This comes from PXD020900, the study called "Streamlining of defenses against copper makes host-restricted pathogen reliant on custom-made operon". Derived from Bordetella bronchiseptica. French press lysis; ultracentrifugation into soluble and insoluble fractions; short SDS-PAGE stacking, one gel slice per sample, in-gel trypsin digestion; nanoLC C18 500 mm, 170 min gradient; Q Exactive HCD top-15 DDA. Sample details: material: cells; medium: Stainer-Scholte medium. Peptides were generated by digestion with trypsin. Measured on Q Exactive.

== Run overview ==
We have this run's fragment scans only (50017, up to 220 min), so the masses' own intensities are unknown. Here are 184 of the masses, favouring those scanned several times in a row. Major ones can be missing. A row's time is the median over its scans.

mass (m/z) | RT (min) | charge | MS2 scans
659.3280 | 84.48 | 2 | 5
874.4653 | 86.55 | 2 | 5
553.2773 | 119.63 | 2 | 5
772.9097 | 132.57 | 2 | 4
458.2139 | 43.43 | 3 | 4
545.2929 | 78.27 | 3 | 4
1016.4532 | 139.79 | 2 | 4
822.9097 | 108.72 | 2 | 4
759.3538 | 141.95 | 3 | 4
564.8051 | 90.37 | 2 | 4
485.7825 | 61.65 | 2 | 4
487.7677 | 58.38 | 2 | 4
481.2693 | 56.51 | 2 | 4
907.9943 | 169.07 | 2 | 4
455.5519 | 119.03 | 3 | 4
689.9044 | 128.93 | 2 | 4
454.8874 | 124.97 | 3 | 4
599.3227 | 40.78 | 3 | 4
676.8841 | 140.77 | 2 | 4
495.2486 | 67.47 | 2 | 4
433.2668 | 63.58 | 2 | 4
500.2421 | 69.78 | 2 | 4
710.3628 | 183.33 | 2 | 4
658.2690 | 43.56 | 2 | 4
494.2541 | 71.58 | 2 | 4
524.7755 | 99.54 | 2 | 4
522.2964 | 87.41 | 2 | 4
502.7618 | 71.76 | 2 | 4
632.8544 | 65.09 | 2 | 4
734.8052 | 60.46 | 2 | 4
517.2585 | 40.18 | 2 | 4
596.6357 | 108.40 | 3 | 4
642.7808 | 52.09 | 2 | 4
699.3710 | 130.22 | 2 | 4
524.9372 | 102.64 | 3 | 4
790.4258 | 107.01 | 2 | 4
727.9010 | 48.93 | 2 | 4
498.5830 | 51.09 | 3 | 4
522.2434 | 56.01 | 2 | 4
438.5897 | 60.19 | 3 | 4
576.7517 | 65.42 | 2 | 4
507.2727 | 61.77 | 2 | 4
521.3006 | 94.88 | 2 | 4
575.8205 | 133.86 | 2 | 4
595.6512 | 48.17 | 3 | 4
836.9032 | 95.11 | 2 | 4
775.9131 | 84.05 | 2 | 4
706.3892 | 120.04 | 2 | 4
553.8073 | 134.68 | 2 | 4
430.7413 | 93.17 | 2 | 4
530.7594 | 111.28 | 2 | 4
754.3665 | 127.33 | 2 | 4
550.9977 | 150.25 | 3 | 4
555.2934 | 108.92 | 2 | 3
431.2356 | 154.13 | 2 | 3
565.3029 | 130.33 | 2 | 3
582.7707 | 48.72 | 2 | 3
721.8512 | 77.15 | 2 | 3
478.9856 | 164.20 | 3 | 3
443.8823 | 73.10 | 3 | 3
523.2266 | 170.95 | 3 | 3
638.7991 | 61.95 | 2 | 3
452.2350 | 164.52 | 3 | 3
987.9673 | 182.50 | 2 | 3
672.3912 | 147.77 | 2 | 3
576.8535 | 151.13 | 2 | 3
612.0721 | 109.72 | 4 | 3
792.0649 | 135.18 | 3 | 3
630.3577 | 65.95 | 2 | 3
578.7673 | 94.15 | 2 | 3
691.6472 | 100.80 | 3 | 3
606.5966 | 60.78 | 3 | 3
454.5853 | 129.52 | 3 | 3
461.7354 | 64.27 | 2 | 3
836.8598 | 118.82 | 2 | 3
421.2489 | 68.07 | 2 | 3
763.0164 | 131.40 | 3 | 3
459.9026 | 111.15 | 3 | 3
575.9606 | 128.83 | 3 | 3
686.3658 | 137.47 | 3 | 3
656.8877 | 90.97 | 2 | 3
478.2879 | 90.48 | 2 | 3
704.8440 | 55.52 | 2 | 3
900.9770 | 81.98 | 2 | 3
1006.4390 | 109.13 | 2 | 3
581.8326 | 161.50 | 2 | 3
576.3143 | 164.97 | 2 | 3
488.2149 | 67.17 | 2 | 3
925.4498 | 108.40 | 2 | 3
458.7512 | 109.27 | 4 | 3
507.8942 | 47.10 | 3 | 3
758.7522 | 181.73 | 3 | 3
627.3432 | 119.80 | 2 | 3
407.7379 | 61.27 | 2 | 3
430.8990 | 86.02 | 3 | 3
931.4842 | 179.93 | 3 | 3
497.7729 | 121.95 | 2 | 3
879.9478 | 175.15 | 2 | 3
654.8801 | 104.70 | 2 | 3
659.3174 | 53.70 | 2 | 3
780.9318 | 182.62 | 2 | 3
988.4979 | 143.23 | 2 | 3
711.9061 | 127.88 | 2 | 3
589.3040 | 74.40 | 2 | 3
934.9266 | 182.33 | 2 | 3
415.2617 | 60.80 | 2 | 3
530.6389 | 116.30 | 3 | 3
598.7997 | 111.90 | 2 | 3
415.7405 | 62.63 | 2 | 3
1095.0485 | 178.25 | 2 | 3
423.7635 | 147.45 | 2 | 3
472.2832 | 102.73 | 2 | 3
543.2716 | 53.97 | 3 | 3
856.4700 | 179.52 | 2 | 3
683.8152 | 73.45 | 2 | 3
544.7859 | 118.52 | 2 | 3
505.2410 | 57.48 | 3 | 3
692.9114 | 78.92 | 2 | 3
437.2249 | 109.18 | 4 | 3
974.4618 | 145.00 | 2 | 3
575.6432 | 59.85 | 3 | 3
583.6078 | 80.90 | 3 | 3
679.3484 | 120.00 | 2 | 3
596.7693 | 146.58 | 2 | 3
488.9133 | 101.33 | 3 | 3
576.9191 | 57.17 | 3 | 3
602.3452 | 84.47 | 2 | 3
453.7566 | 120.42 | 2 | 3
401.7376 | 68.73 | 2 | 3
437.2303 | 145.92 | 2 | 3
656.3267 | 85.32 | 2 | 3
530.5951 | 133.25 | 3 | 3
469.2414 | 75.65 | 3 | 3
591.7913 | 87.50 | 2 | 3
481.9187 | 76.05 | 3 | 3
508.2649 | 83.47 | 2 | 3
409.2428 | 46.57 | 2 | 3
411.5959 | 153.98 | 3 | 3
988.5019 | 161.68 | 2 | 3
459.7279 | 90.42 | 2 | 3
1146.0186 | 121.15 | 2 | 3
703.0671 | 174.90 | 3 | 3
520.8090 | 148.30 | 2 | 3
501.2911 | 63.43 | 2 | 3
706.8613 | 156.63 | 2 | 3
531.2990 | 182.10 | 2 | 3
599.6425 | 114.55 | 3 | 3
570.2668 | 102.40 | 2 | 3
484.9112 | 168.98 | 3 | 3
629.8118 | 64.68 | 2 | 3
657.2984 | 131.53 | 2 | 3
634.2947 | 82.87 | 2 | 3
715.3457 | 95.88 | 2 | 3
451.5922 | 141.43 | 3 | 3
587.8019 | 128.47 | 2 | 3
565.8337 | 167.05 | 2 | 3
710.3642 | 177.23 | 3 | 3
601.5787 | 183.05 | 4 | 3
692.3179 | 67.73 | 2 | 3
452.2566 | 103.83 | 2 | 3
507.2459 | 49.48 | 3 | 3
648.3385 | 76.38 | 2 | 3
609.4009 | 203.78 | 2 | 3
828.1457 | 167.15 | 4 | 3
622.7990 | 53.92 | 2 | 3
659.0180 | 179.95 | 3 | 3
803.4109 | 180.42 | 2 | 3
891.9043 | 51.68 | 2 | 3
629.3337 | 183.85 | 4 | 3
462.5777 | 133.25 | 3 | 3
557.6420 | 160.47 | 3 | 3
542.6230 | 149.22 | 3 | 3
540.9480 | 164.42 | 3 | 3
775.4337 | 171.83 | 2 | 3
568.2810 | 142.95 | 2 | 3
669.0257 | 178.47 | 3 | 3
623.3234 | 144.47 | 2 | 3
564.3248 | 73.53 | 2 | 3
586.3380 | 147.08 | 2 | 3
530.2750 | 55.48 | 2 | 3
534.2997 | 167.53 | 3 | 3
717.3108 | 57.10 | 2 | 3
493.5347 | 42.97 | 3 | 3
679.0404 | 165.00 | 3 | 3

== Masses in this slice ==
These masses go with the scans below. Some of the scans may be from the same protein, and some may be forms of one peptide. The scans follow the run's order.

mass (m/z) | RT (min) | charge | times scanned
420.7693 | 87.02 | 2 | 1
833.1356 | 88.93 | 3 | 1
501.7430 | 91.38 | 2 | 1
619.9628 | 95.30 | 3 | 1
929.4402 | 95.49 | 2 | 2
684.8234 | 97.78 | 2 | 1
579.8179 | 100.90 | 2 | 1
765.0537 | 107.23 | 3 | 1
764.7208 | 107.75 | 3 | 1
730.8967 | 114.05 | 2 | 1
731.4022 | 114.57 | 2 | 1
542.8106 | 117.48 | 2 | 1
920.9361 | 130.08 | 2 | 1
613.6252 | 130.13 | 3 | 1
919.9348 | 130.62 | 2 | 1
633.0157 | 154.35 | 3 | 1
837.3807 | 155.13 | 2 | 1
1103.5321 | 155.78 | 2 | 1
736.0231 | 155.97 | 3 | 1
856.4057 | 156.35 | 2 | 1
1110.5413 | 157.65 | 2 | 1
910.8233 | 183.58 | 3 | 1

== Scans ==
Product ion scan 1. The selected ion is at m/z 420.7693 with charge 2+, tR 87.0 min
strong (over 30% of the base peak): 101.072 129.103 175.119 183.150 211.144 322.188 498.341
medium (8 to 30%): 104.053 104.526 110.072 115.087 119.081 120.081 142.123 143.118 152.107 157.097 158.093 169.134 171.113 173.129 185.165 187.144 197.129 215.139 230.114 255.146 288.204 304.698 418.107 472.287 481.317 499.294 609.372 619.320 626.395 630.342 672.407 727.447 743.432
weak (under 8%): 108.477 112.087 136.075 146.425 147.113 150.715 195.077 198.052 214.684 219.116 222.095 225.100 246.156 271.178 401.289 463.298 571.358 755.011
Peak identities: {"immonium Q": 101.072, "immonium R-NH3": 112.087, "y1-NH3+": 158.093, "y1+": 175.119, "a2+": 187.144, "b2-H2O+": 197.129, "b2+": 215.139, "y2-NH3+": 271.178, "y2+": 288.204, "y3+": 401.289, "y4-NH3+": 481.317, "y4+": 498.341, "y5-NH3+": 609.372, "y5+": 626.395, "y6+": 727.447}
Top candidate: LTQPLLR (firm)

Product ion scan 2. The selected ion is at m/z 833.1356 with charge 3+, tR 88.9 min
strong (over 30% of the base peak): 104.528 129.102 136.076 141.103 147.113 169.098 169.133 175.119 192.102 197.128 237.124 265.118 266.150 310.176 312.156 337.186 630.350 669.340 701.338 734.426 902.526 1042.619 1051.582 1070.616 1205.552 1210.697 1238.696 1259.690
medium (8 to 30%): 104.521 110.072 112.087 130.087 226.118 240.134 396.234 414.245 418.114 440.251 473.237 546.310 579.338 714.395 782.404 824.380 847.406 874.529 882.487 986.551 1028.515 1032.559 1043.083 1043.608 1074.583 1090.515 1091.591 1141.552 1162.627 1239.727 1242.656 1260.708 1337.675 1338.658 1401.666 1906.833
Peak identities: {"immonium R-NH3": 112.087, "a2+": 141.103, "b2+": 169.098, "y1+": 175.119, "b3+": 240.134, "internal-PAP": 266.150, "internal-APAP": 337.186, "b4+": 396.234, "y4+": 414.245, "y11++": 546.310, "y13++": 630.350, "y15++": 714.395, "b8+": 734.426, "a10+": 874.529, "y19++": 882.487, "b10+": 902.526, "a12+": 1042.619, "y23-NH3++": 1043.083, "y23++": 1051.582, "b12+": 1070.616, "y11-NH3+": 1074.583, "y11+": 1091.591, "y12+": 1162.627, "a14+": 1210.697, "b14+": 1238.696, "y13-NH3+": 1242.656, "y13+": 1259.690}
Top candidate: APARPVAAPAPAPAPAPAPAANRPAAR (good)

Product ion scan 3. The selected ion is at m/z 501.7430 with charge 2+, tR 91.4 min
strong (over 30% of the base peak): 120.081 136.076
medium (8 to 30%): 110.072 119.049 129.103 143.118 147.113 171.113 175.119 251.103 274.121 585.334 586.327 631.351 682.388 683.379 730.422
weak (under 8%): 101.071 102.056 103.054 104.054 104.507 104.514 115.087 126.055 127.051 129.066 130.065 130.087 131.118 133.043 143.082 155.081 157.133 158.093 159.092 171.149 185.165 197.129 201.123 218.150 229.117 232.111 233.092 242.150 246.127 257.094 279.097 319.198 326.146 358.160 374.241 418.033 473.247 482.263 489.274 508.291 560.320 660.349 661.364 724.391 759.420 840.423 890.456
Peak identities: {"immonium E": 102.056, "y1-H2O+": 129.103, "y1-NH3+": 130.087, "immonium Y": 136.076, "y1+": 147.113, "y2-NH3+": 201.123, "y2+": 218.150, "a2+": 251.103, "b2+": 279.097, "y3+": 319.198, "internal-DLE": 358.160, "y4+": 482.263, "y6+": 724.391}
Top candidate: YDLEYTAK (firm)
Probably mixed in: IC(cam)VAALNSR (2+, m/z 502.27): y1+ 175.119, b2+ 274.121, y5+ 560.320, y6+ 631.351, y7+ 730.422, y8+ 890.456

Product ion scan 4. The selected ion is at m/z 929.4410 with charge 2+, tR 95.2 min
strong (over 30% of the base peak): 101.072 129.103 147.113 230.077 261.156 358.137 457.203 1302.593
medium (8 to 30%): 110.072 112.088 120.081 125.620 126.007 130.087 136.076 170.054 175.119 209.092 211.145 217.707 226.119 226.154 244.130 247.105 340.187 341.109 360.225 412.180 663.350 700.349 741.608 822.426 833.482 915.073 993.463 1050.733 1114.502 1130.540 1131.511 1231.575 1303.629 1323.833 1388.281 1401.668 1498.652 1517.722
Peak identities: {"immonium Q": 101.072, "immonium H": 110.072, "immonium F": 120.081, "y1-H2O+": 129.103, "y1-NH3+": 130.087, "y1+": 147.113, "b2+": 230.077, "y2-NH3+": 244.130, "y2+": 261.156, "b3-NH3+": 341.109, "b3+": 358.137, "y3+": 360.225, "b4+": 457.203, "y9+": 993.463, "y10+": 1130.540, "y11+": 1231.575, "y12+": 1302.593, "y13+": 1401.668, "b14+": 1498.652}
Top candidate: DNQVVATHGDFNAEVNK (firm)

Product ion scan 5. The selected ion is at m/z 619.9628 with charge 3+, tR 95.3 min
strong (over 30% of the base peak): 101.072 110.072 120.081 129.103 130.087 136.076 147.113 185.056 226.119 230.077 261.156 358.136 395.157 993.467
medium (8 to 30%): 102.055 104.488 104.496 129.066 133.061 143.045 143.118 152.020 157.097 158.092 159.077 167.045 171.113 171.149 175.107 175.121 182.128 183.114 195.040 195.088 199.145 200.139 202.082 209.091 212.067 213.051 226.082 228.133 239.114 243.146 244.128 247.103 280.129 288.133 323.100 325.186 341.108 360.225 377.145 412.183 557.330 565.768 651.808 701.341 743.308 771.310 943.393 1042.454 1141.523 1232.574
The same neutral mass as scan 4, at another charge and at about the same time. Recurring here: scan 4's b2+, b3+, y1+, y2+, y3+ and y9+.
Peak identities: {"immonium Q": 101.072, "immonium E": 102.055, "immonium H": 110.072, "immonium F": 120.081, "y1-H2O+": 129.103, "y1-NH3+": 130.087, "internal-VA-CO": 143.118, "y1+": 147.113, "internal-VA": 171.113, "internal-VV-CO": 171.149, "internal-HG": 195.088, "internal-VV": 199.145, "internal-QV-CO": 200.139, "a2+": 202.082, "b2-H2O+": 212.067, "b2-NH3+": 213.051, "internal-QV": 228.133, "b2+": 230.077, "internal-TH": 239.114, "y2-H2O+": 243.146, "y2-NH3+": 244.128, "y2+": 261.156, "b3-NH3+": 341.108, "b3+": 358.136, "y3+": 360.225, "internal-DFN": 377.145, "y10++": 565.768, "y12++": 651.808, "y13++": 701.341, "y9+": 993.467}
Top candidate: DNQVVATHGDFNAEVNK (firm)

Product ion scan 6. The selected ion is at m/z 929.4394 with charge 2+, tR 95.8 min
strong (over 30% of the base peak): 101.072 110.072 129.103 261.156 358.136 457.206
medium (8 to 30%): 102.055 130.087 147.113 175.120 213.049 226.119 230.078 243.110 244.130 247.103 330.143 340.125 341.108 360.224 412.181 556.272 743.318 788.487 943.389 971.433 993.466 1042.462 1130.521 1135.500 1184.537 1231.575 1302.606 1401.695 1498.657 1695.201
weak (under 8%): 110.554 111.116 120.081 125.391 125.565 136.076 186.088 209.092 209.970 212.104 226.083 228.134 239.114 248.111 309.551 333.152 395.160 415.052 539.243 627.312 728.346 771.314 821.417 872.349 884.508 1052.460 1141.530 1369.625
The same neutral mass as scan 5, in a different charge state and at about the same time. Recurring here: scan 5's b2+, b3+, y1+, y2+, y3+ and y9+.
Peak identities: {"immonium Q": 101.072, "immonium E": 102.055, "immonium H": 110.072, "immonium F": 120.081, "y1-H2O+": 129.103, "y1-NH3+": 130.087, "y1+": 147.113, "internal-NA": 186.088, "b2-NH3+": 213.049, "internal-QV": 228.134, "b2+": 230.078, "internal-TH": 239.114, "internal-NQ": 243.110, "y2-NH3+": 244.130, "y2+": 261.156, "a3+": 330.143, "b3-H2O+": 340.125, "b3-NH3+": 341.108, "b3+": 358.136, "y3+": 360.224, "b4+": 457.206, "b5-NH3+": 539.243, "b5+": 556.272, "b6+": 627.312, "y7+": 821.417, "y9+": 993.466, "y10+": 1130.521, "b11+": 1184.537, "y11+": 1231.575, "y12+": 1302.606, "b13+": 1369.625, "b14+": 1498.657}
Top candidate: DNQVVATHGDFNAEVNK (firm)

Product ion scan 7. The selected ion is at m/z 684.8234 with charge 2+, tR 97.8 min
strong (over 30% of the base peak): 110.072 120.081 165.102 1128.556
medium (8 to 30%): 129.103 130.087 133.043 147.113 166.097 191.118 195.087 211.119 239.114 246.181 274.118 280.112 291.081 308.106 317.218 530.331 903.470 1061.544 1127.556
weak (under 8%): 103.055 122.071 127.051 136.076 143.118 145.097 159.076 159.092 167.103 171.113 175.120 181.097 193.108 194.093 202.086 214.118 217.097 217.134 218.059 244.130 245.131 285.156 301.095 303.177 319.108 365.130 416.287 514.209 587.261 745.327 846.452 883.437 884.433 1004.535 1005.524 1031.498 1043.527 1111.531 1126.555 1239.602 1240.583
Peak identities: {"immonium F": 120.081, "y1-H2O+": 129.103, "y1-NH3+": 130.087, "immonium C(cam)": 133.043, "y1+": 147.113, "y2+": 246.181, "a2+": 280.112, "internal-NVA": 285.156, "internal-C(cam)GT-H2O": 301.095, "b2+": 308.106, "y3+": 317.218, "internal-C(cam)GT": 319.108, "b3+": 365.130, "y4+": 416.287, "y5+": 530.331, "y8+": 846.452, "y9+": 903.470, "y11-H2O+": 1043.527, "y11+": 1061.544}
Top candidate: FC(cam)GTGC(cam)GVNVAVK (firm)

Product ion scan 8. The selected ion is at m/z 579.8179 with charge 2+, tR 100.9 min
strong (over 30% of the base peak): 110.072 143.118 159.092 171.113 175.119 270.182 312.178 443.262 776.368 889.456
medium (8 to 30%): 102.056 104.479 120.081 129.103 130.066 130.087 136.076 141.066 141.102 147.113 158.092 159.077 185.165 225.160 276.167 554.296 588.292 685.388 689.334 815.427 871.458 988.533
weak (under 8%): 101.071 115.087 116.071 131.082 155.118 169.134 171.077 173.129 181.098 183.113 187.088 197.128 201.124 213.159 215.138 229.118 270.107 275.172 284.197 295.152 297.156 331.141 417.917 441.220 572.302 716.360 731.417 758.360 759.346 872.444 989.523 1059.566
Peak identities: {"immonium E": 102.056, "immonium H": 110.072, "immonium F": 120.081, "a2+": 143.118, "y1-NH3+": 158.092, "b2+": 171.113, "internal-LS-CO": 173.129, "y1+": 175.119, "internal-LS-H2O": 183.113, "internal-VL-CO": 185.165, "internal-LS": 201.124, "internal-VL": 213.159, "b3+": 270.182, "internal-AVL": 284.197, "y2-NH3+": 295.152, "y2+": 312.178, "y3+": 441.220, "y4+": 588.292, "y5+": 689.334, "y6-H2O+": 758.360, "y6-NH3+": 759.346, "y6+": 776.368, "y7+": 889.456, "y8+": 988.533, "y9+": 1059.566}
Top candidate: VAVLSTFEHR (firm)
Probably mixed in: ASEWLEPAGAK (2+, m/z 579.79): y1+ 147.113, b2+ 159.077, y3+ 275.172, y5+ 443.262, y6+ 572.302, y7+ 685.388

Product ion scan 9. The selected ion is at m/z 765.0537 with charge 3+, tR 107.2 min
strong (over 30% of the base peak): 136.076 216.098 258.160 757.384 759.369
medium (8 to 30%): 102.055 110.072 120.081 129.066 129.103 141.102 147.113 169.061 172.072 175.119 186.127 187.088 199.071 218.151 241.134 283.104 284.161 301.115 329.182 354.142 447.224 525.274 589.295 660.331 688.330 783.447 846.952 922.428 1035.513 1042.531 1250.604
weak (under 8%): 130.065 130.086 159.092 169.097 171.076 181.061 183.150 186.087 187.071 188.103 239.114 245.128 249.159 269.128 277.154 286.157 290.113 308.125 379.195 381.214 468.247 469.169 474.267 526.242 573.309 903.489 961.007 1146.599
Peak identities: {"a1+": 102.055, "immonium H": 110.072, "immonium Y": 136.076, "b2-H2O+": 169.061, "y1+": 175.119, "b2+": 187.071, "b3-H2O+": 283.104, "b3+": 301.115, "b4-H2O+": 354.142, "b5-H2O+": 469.169, "y9++": 525.274, "y5+": 573.309, "y7+": 783.447, "y15++": 846.952, "y16++": 903.489, "y17++": 961.007, "y10+": 1146.599}
Top candidate: EGNADIGYGLRPEHPLQQAAR with an M+1 precursor (firm)

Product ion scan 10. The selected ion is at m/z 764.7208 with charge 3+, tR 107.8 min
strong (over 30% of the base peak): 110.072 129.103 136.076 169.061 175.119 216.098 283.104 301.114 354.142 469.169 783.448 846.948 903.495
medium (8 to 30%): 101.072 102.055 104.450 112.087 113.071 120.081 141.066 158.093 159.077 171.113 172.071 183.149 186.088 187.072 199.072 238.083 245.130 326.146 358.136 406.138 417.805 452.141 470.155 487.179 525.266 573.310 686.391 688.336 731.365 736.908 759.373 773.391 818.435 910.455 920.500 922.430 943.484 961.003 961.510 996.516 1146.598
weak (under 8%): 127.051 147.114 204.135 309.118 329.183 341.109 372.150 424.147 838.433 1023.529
Peak identities: {"immonium Q": 101.072, "a1+": 102.055, "immonium H": 110.072, "immonium R-NH3": 112.087, "immonium Y": 136.076, "y1-NH3+": 158.093, "a2+": 159.077, "b2-H2O+": 169.061, "internal-IG": 171.113, "internal-GN": 172.071, "y1+": 175.119, "internal-NA": 186.088, "b2+": 187.072, "b3-H2O+": 283.104, "b3+": 301.114, "b4-H2O+": 354.142, "internal-GNAD": 358.136, "b4+": 372.150, "b5-H2O+": 469.169, "b5-NH3+": 470.155, "b5+": 487.179, "y5+": 573.310, "y6+": 686.391, "y13++": 736.908, "y7+": 783.448, "y14++": 818.435, "y15-NH3++": 838.433, "y15++": 846.948, "y16++": 903.495, "y8+": 920.500, "y17++": 961.003, "y17++ M+1": 961.510, "y18++": 996.516, "y10+": 1146.598}
Top candidate: EGNADIGYGLRPEHPLQQAAR (firm)

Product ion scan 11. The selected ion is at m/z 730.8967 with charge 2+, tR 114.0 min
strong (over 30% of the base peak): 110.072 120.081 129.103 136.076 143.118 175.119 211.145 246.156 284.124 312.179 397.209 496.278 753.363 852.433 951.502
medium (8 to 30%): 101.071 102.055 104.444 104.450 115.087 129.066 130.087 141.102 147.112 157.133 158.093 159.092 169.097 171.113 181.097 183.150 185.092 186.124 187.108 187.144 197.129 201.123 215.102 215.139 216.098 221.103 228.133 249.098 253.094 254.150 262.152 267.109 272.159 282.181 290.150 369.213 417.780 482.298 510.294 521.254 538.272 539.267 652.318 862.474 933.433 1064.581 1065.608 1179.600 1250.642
Peak identities: {"immonium E": 102.055, "immonium H": 110.072, "internal-PA-CO": 141.102, "y1-NH3+": 158.093, "internal-PA": 169.097, "y1+": 175.119, "a2+": 183.150, "internal-VT": 201.123, "b2+": 211.145, "internal-TN": 216.098, "internal-EH-H2O": 249.098, "internal-EH": 267.109, "b3+": 282.181, "internal-PAD": 284.124, "y2+": 312.179, "a4+": 369.213, "b4+": 397.209, "a5+": 482.298, "internal-PADLV": 496.278, "b5+": 510.294, "y4-NH3+": 521.254, "y4+": 538.272, "y5+": 652.318, "y6+": 753.363, "y7+": 852.433, "y8+": 951.502, "y9+": 1064.581, "y10+": 1179.600, "y11+": 1250.642}
Top candidate: LPADLVVTNPEHR (firm)

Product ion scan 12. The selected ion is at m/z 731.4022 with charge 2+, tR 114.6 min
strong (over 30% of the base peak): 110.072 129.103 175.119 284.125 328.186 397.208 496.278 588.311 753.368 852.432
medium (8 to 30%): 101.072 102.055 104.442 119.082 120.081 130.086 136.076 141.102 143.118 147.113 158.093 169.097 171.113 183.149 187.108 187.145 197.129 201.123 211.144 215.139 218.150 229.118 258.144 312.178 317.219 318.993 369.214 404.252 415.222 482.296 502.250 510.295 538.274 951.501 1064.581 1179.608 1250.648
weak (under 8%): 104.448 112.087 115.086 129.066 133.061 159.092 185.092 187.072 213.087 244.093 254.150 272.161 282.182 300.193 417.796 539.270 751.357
Peak identities: {"immonium E": 102.055, "immonium H": 110.072, "immonium R-NH3": 112.087, "y1-NH3+": 158.093, "y1+": 175.119, "a2+": 183.149, "b2+": 211.144, "b3+": 282.182, "internal-PAD": 284.125, "internal-VVT": 300.193, "y2+": 312.178, "internal-DLV": 328.186, "a4+": 369.214, "b4+": 397.208, "a5+": 482.296, "internal-PADLV": 496.278, "b5+": 510.295, "y4+": 538.274, "y6+": 753.368, "y7+": 852.432, "y8+": 951.501, "y9+": 1064.581, "y10+": 1179.608, "y11+": 1250.648}
Top candidate: LPADLVVTNPEHR with an M+1 precursor (firm)

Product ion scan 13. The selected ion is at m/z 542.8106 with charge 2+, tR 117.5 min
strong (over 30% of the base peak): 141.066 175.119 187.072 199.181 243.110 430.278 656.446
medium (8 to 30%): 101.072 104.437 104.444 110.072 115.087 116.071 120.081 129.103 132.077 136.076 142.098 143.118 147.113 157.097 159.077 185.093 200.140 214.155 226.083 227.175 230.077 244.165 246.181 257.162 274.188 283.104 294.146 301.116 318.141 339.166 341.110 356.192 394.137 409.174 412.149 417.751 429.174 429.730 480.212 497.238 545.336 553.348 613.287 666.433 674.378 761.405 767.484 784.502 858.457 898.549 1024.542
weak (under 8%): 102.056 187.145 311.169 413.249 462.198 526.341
Peak identities: {"immonium Q": 101.072, "internal-GV-CO": 129.103, "internal-GV": 157.097, "a2+": 159.077, "y1+": 175.119, "b2+": 187.072, "internal-IL-CO": 199.181, "internal-IL": 227.175, "internal-DN": 230.077, "internal-NQ": 243.110, "y2-NH3+": 257.162, "y2+": 274.188, "b3-H2O+": 283.104, "b3+": 301.116, "internal-NQI": 356.192, "b4-NH3+": 412.149, "y4-NH3+": 413.249, "b4+": 429.174, "y4+": 430.278, "y5-NH3+": 526.341, "y6+": 656.446, "y7-NH3+": 767.484, "y7+": 784.502, "y8+": 898.549}
Top candidate: ADNQILGVVR (firm)

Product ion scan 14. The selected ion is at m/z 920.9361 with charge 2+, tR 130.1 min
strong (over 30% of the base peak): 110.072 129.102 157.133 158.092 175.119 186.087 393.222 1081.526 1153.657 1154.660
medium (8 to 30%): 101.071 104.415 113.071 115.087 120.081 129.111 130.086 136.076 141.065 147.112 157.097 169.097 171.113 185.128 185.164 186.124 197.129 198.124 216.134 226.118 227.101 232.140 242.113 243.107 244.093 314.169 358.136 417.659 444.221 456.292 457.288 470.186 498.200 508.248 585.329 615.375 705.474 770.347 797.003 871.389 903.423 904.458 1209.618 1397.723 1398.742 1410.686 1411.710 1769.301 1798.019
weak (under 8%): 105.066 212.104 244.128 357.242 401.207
Peak identities: {"immonium F": 120.081, "a2+": 158.092, "y1+": 175.119, "b2+": 186.087, "b3+": 243.107, "internal-AGD": 244.093, "b4+": 358.136, "y3+": 393.222, "y4+": 508.248, "y6+": 770.347, "y7+": 871.389, "y9+": 1081.526, "y10+": 1209.618, "y13+": 1410.686}
Top candidate: NAGDAGGSKPITFDDFAR with an M+2 precursor (firm)

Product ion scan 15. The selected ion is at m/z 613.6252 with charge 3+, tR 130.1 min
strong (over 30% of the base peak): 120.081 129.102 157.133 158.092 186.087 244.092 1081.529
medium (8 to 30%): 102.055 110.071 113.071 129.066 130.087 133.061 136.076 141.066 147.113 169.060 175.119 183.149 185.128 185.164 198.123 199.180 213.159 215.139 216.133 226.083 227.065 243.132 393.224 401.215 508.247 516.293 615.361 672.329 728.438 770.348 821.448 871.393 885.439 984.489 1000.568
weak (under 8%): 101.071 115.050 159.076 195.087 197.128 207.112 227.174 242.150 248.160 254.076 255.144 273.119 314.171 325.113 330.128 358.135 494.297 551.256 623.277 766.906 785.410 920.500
Peak identities: {"immonium F": 120.081, "a2+": 158.092, "b2-NH3+": 169.060, "y1+": 175.119, "b2+": 186.087, "b3-NH3+": 226.083, "internal-AGD": 244.092, "internal-AGGS": 273.119, "b4+": 358.135, "y3+": 393.224, "y4+": 508.247, "y5+": 623.277, "y6+": 770.348, "y7+": 871.393, "y9+": 1081.529}
Top candidate: NAGDAGGSKPITFDDFAR (firm)

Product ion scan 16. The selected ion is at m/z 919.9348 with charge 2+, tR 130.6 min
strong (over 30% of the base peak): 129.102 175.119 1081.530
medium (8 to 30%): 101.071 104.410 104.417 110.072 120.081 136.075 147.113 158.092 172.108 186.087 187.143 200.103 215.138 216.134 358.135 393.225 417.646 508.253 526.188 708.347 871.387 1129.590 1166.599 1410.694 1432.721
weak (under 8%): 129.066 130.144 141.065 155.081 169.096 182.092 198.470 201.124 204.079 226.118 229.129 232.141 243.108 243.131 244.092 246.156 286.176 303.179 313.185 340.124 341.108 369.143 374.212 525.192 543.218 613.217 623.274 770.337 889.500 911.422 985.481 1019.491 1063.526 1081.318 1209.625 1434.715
The same neutral mass as scan 15, at another charge and at about the same time. Shared peaks include that scan's b2+, b4+, y1+, y3+, y4+, y5+, y7+ and y9+.
Peak identities: {"internal-AG-CO": 101.071, "immonium F": 120.081, "internal-AG": 129.066, "a2+": 158.092, "y1+": 175.119, "b2+": 186.087, "internal-IT-CO": 187.143, "internal-IT": 215.138, "internal-SK": 216.134, "y2-NH3+": 229.129, "b3+": 243.108, "internal-AGD": 244.092, "y2+": 246.156, "internal-SKP": 313.185, "b4-H2O+": 340.124, "b4-NH3+": 341.108, "b4+": 358.135, "y3+": 393.225, "y4+": 508.253, "b7-NH3+": 526.188, "b7+": 543.218, "b8-NH3+": 613.217, "y5+": 623.274, "y7+": 871.387, "precursor-NH3++": 911.422, "y9-H2O+": 1063.526, "y9+": 1081.530, "y10+": 1209.625, "y13+": 1410.694}
Top candidate: NAGDAGGSKPITFDDFAR (firm)

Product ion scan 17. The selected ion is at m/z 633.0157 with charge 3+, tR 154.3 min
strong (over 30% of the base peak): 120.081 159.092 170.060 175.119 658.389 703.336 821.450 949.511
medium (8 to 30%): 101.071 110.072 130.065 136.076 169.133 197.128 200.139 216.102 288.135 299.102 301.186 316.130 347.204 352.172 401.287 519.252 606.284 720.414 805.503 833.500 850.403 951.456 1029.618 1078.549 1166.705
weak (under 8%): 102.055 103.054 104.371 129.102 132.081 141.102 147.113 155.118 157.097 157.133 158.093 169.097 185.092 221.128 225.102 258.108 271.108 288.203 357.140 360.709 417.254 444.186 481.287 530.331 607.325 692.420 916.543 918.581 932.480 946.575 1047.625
Peak identities: {"immonium F": 120.081, "internal-PA-CO": 141.102, "internal-PS-CO": 157.097, "y1-NH3+": 158.093, "internal-PA": 169.097, "y1+": 175.119, "internal-PS": 185.092, "y3+": 347.204, "y7++": 352.172, "internal-PSGD": 357.140, "b7++": 360.709, "b8++": 417.254, "b4+": 481.287, "y5+": 519.252, "y6+": 606.284, "a7+": 692.420, "y7+": 703.336, "b7+": 720.414, "a8+": 805.503, "b8+": 833.500, "y8+": 850.403, "a9+": 918.581, "b9+": 946.575, "y9+": 951.456, "b10-H2O+": 1029.618, "b10+": 1047.625}
Top candidate: LPNRPAAILTFPSGDTAR (firm)
Probably mixed in: WEQYGAELLR (2+, m/z 632.82): y2+ 288.203, b2+ 316.130, y3+ 401.287, b3+ 444.186, y4+ 530.331, y6+ 658.389, y7+ 821.450, y8+ 949.511, y9+ 1078.549

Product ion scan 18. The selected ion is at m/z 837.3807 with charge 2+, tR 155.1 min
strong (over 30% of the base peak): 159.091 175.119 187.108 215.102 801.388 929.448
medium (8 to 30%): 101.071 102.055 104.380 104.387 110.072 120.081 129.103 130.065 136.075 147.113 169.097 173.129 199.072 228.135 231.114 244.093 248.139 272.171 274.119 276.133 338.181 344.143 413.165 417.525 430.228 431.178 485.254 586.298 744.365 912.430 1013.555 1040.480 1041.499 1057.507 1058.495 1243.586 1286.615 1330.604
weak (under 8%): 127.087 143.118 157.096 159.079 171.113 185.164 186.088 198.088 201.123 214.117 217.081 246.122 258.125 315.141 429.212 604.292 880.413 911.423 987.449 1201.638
Peak identities: {"immonium Q": 101.071, "immonium E": 102.055, "immonium F": 120.081, "immonium Y": 136.075, "immonium W": 159.091, "y1+": 175.119, "internal-QG": 186.088, "a2+": 187.108, "internal-ES-H2O": 199.072, "b2+": 215.102, "internal-ES": 217.081, "internal-SW-CO": 246.122, "internal-SW": 274.119, "y2+": 338.181, "b3+": 344.143, "b4-H2O+": 413.165, "b4+": 431.178, "y3+": 485.254, "y4+": 586.298, "y6+": 744.365, "y7+": 801.388, "y8+": 929.448, "y9-NH3+": 1040.480, "y9+": 1057.507, "y10+": 1243.586, "y11+": 1330.604}
Top candidate: DVESWQQGGTTFYR (firm)

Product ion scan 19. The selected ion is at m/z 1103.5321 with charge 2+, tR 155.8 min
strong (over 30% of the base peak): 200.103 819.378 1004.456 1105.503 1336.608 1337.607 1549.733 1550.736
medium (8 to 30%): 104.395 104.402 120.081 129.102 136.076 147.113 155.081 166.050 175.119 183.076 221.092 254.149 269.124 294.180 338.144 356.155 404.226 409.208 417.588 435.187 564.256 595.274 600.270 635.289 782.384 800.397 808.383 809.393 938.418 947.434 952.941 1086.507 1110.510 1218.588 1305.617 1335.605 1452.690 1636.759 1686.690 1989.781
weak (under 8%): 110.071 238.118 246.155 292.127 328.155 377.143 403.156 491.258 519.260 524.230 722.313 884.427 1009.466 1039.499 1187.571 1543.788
Peak identities: {"immonium F": 120.081, "y1+": 175.119, "y2+": 246.155, "internal-PGN": 269.124, "internal-PGNS": 356.155, "y4+": 404.226, "y5+": 564.256, "y6+": 635.289, "y7+": 722.313, "y8+": 819.378, "y9+": 947.434, "y19++": 952.941, "y10+": 1004.456, "y11+": 1105.503, "y12+": 1218.588, "y13+": 1305.617, "y14+": 1452.690, "y15+": 1549.733, "y15+ M+1": 1550.736, "y16+": 1636.759}
Top candidate: ISTPGNSPFSLTGQPSAC(cam)GTAR (firm)
Probably mixed in: AQYGVDSM(ox)PETAENVADDFK (2+, m/z 1101.98): y1+ 147.113, b2+ 200.103, y2+ 294.180, y3+ 409.208, y4+ 524.230, y5+ 595.274, y7+ 808.383, y12+ 1335.605

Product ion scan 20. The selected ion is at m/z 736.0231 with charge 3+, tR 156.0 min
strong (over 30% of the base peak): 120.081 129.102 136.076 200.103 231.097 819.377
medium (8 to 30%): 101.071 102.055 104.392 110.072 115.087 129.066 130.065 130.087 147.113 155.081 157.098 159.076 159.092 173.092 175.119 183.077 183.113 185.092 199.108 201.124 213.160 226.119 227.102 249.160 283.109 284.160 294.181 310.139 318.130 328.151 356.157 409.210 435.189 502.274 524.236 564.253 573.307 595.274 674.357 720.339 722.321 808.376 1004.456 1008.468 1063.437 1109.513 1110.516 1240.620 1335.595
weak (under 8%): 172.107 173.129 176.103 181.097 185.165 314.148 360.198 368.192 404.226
The same neutral mass as scan 19, in a different charge state and at about the same time. Recurring here: that scan's y1+, y4+, y5+, y7+, y8+ and y10+.
Peak identities: {"immonium Q": 101.071, "immonium F": 120.081, "a2+": 173.129, "y1+": 175.119, "b2-H2O+": 183.113, "b2+": 201.124, "b3-H2O+": 284.160, "internal-PGNS": 356.157, "y4+": 404.226, "y5+": 564.253, "y7+": 722.321, "y8+": 819.377, "y10+": 1004.456}
Top candidate: ISTPGNSPFSLTGQPSAC(cam)GTAR (good)
Probably mixed in: AQYGVDSM(ox)PETAENVADDFK (3+, m/z 734.99): y1+ 147.113, b2+ 200.103, y2+ 294.181, y3+ 409.210, y4+ 524.236, y5+ 595.274, y9+ 1008.468, y10+ 1109.513

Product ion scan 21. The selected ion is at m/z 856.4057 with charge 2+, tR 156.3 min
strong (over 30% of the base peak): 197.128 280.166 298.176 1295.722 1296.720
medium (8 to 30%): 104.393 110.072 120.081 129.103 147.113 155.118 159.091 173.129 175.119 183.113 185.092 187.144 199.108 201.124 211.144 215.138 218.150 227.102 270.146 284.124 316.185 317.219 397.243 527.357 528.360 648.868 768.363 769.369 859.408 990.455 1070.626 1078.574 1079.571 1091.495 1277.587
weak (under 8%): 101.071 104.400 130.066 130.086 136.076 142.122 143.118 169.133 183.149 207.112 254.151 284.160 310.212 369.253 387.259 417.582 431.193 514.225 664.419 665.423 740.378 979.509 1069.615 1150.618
Peak identities: {"immonium Q": 101.071, "immonium H": 110.072, "immonium F": 120.081, "immonium W": 159.091, "a2+": 173.129, "y1+": 175.119, "b2-H2O+": 183.113, "b2+": 201.124, "b3-H2O+": 270.146, "y7+": 859.408, "y8+": 990.455, "y9+": 1091.495, "y10+": 1277.587}
Top candidate: VTSFWTMGFNQHTR (good)

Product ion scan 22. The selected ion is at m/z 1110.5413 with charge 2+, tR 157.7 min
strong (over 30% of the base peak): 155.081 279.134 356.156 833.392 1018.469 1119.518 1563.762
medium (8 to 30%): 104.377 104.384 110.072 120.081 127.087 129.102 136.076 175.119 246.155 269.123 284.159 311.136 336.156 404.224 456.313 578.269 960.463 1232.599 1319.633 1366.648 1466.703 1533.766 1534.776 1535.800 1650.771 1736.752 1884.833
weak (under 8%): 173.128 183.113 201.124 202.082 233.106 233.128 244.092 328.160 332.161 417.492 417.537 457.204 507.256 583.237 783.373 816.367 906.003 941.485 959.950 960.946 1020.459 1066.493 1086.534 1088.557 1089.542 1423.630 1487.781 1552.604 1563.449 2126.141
Against scan 19, the neutral mass is about 14.02 Da heavier. Shared peaks include that scan's y1+, y2+ and y4+. Moved by the same mass: scan 19's y5+ to 578.269, y8+ to 833.392, y10+ to 1018.469, y11+ to 1119.518, y12+ to 1232.599.
Peak identities: {"immonium F": 120.081, "internal-PG-CO": 127.087, "internal-PG": 155.081, "a2+": 173.128, "y1+": 175.119, "b2-H2O+": 183.113, "b2+": 201.124, "internal-NS": 202.082, "y2+": 246.155, "internal-PGN": 269.123, "b3-H2O+": 284.159, "internal-SPF": 332.161, "internal-PGNS": 356.156, "y4+": 404.224, "y5+": 578.269, "y8-NH3+": 816.367, "y8+": 833.392, "y19++": 959.950, "y10+": 1018.469, "y11+": 1119.518, "y12+": 1232.599, "y13+": 1319.633, "y14+": 1466.703, "y15+": 1563.762, "y16+": 1650.771}
Top candidate: ISTPGNSPFSLTGQPSAC(pam)GTAR (fair)

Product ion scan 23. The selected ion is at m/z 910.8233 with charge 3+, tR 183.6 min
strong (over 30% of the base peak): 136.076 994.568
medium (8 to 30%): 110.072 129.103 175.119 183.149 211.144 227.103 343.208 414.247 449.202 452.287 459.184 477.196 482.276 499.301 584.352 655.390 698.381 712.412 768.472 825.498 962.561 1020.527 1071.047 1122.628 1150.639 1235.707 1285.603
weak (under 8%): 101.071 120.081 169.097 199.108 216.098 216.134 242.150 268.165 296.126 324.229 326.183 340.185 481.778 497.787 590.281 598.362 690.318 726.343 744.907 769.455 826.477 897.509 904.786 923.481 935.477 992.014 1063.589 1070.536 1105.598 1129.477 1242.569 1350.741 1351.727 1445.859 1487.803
Peak identities: {"immonium Q": 101.071, "y1+": 175.119, "b2+": 216.098, "internal-AVA": 242.150, "internal-PAV": 268.165, "internal-PLL": 324.229, "y3-NH3+": 326.183, "internal-EPL": 340.185, "y3+": 343.208, "y4+": 414.247, "internal-PLLQ": 452.287, "y10++": 497.787, "y6+": 584.352, "y7+": 655.390, "b7+": 698.381, "y8+": 768.472, "y9+": 897.509, "y10+": 994.568, "y11-NH3+": 1105.598, "y11+": 1122.628, "y12+": 1235.707, "b13+": 1285.603, "y14+": 1445.859}
Top candidate: TNSKPAVAGNTDEPLLQPELAGLAPAR (firm)

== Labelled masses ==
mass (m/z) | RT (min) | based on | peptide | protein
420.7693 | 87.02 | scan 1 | LTQPLLR | napA
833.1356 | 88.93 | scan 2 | APARPVAAPAPAPAPAPAPAANRPAAR | PhoH family protein (A0ABR4RE86)
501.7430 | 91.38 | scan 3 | YDLEYTAK | napA
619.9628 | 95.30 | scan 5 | DNQVVATHGDFNAEVNK | napA
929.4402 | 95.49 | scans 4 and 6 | DNQVVATHGDFNAEVNK | napA
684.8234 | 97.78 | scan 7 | FC(cam)GTGC(cam)GVNVAVK | napA
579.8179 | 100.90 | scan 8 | VAVLSTFEHR | napA
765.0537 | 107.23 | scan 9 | EGNADIGYGLRPEHPLQQAAR with an M+1 precursor | napA
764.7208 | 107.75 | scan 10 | EGNADIGYGLRPEHPLQQAAR | napA
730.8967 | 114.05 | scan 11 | LPADLVVTNPEHR | napA
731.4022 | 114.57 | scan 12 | LPADLVVTNPEHR with an M+1 precursor | napA
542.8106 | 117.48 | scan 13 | ADNQILGVVR | PhoH family protein (A0ABR4RE86)
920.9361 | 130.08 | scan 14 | NAGDAGGSKPITFDDFAR with an M+2 precursor | napA
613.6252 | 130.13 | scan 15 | NAGDAGGSKPITFDDFAR | napA
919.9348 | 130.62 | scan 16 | NAGDAGGSKPITFDDFAR | napA
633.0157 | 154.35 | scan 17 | LPNRPAAILTFPSGDTAR | PhoH family protein (A0ABR4RE86)
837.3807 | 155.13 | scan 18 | DVESWQQGGTTFYR | PhoH family protein (A0ABR4RE86)
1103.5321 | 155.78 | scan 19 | ISTPGNSPFSLTGQPSAC(cam)GTAR | napA
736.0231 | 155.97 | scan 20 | ISTPGNSPFSLTGQPSAC(cam)GTAR | napA
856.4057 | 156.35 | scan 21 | VTSFWTMGFNQHTR | napA
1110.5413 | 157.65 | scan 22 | ISTPGNSPFSLTGQPSAC(pam)GTAR (uncertain) | napA, if the peptide is right
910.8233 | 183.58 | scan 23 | TNSKPAVAGNTDEPLLQPELAGLAPAR | PhoH family protein (A0ABR4RE86)

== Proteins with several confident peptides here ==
- Scans 1, 3, 4, 5, 6, 7, 8, 9, 10, 11, 12, 14, 15, 16, 19, 20 and 21: 10 peptides of Periplasmic nitrate reductase (napA, Q7WIQ1). These scans cover residues 48-77, 97-103, 239-248, 294-332, 337-344, 367-380, 398-419 and 428-440 of its 829 residues. Scan 22 may belong here too.
- Scans 2, 13, 17, 18 and 23: 5 peptides of PhoH family protein (L490_1714, A0ABR4RE86). These scans cover residues 6-23, 29-55, 61-87, 207-216 and 280-293 of its 559 residues.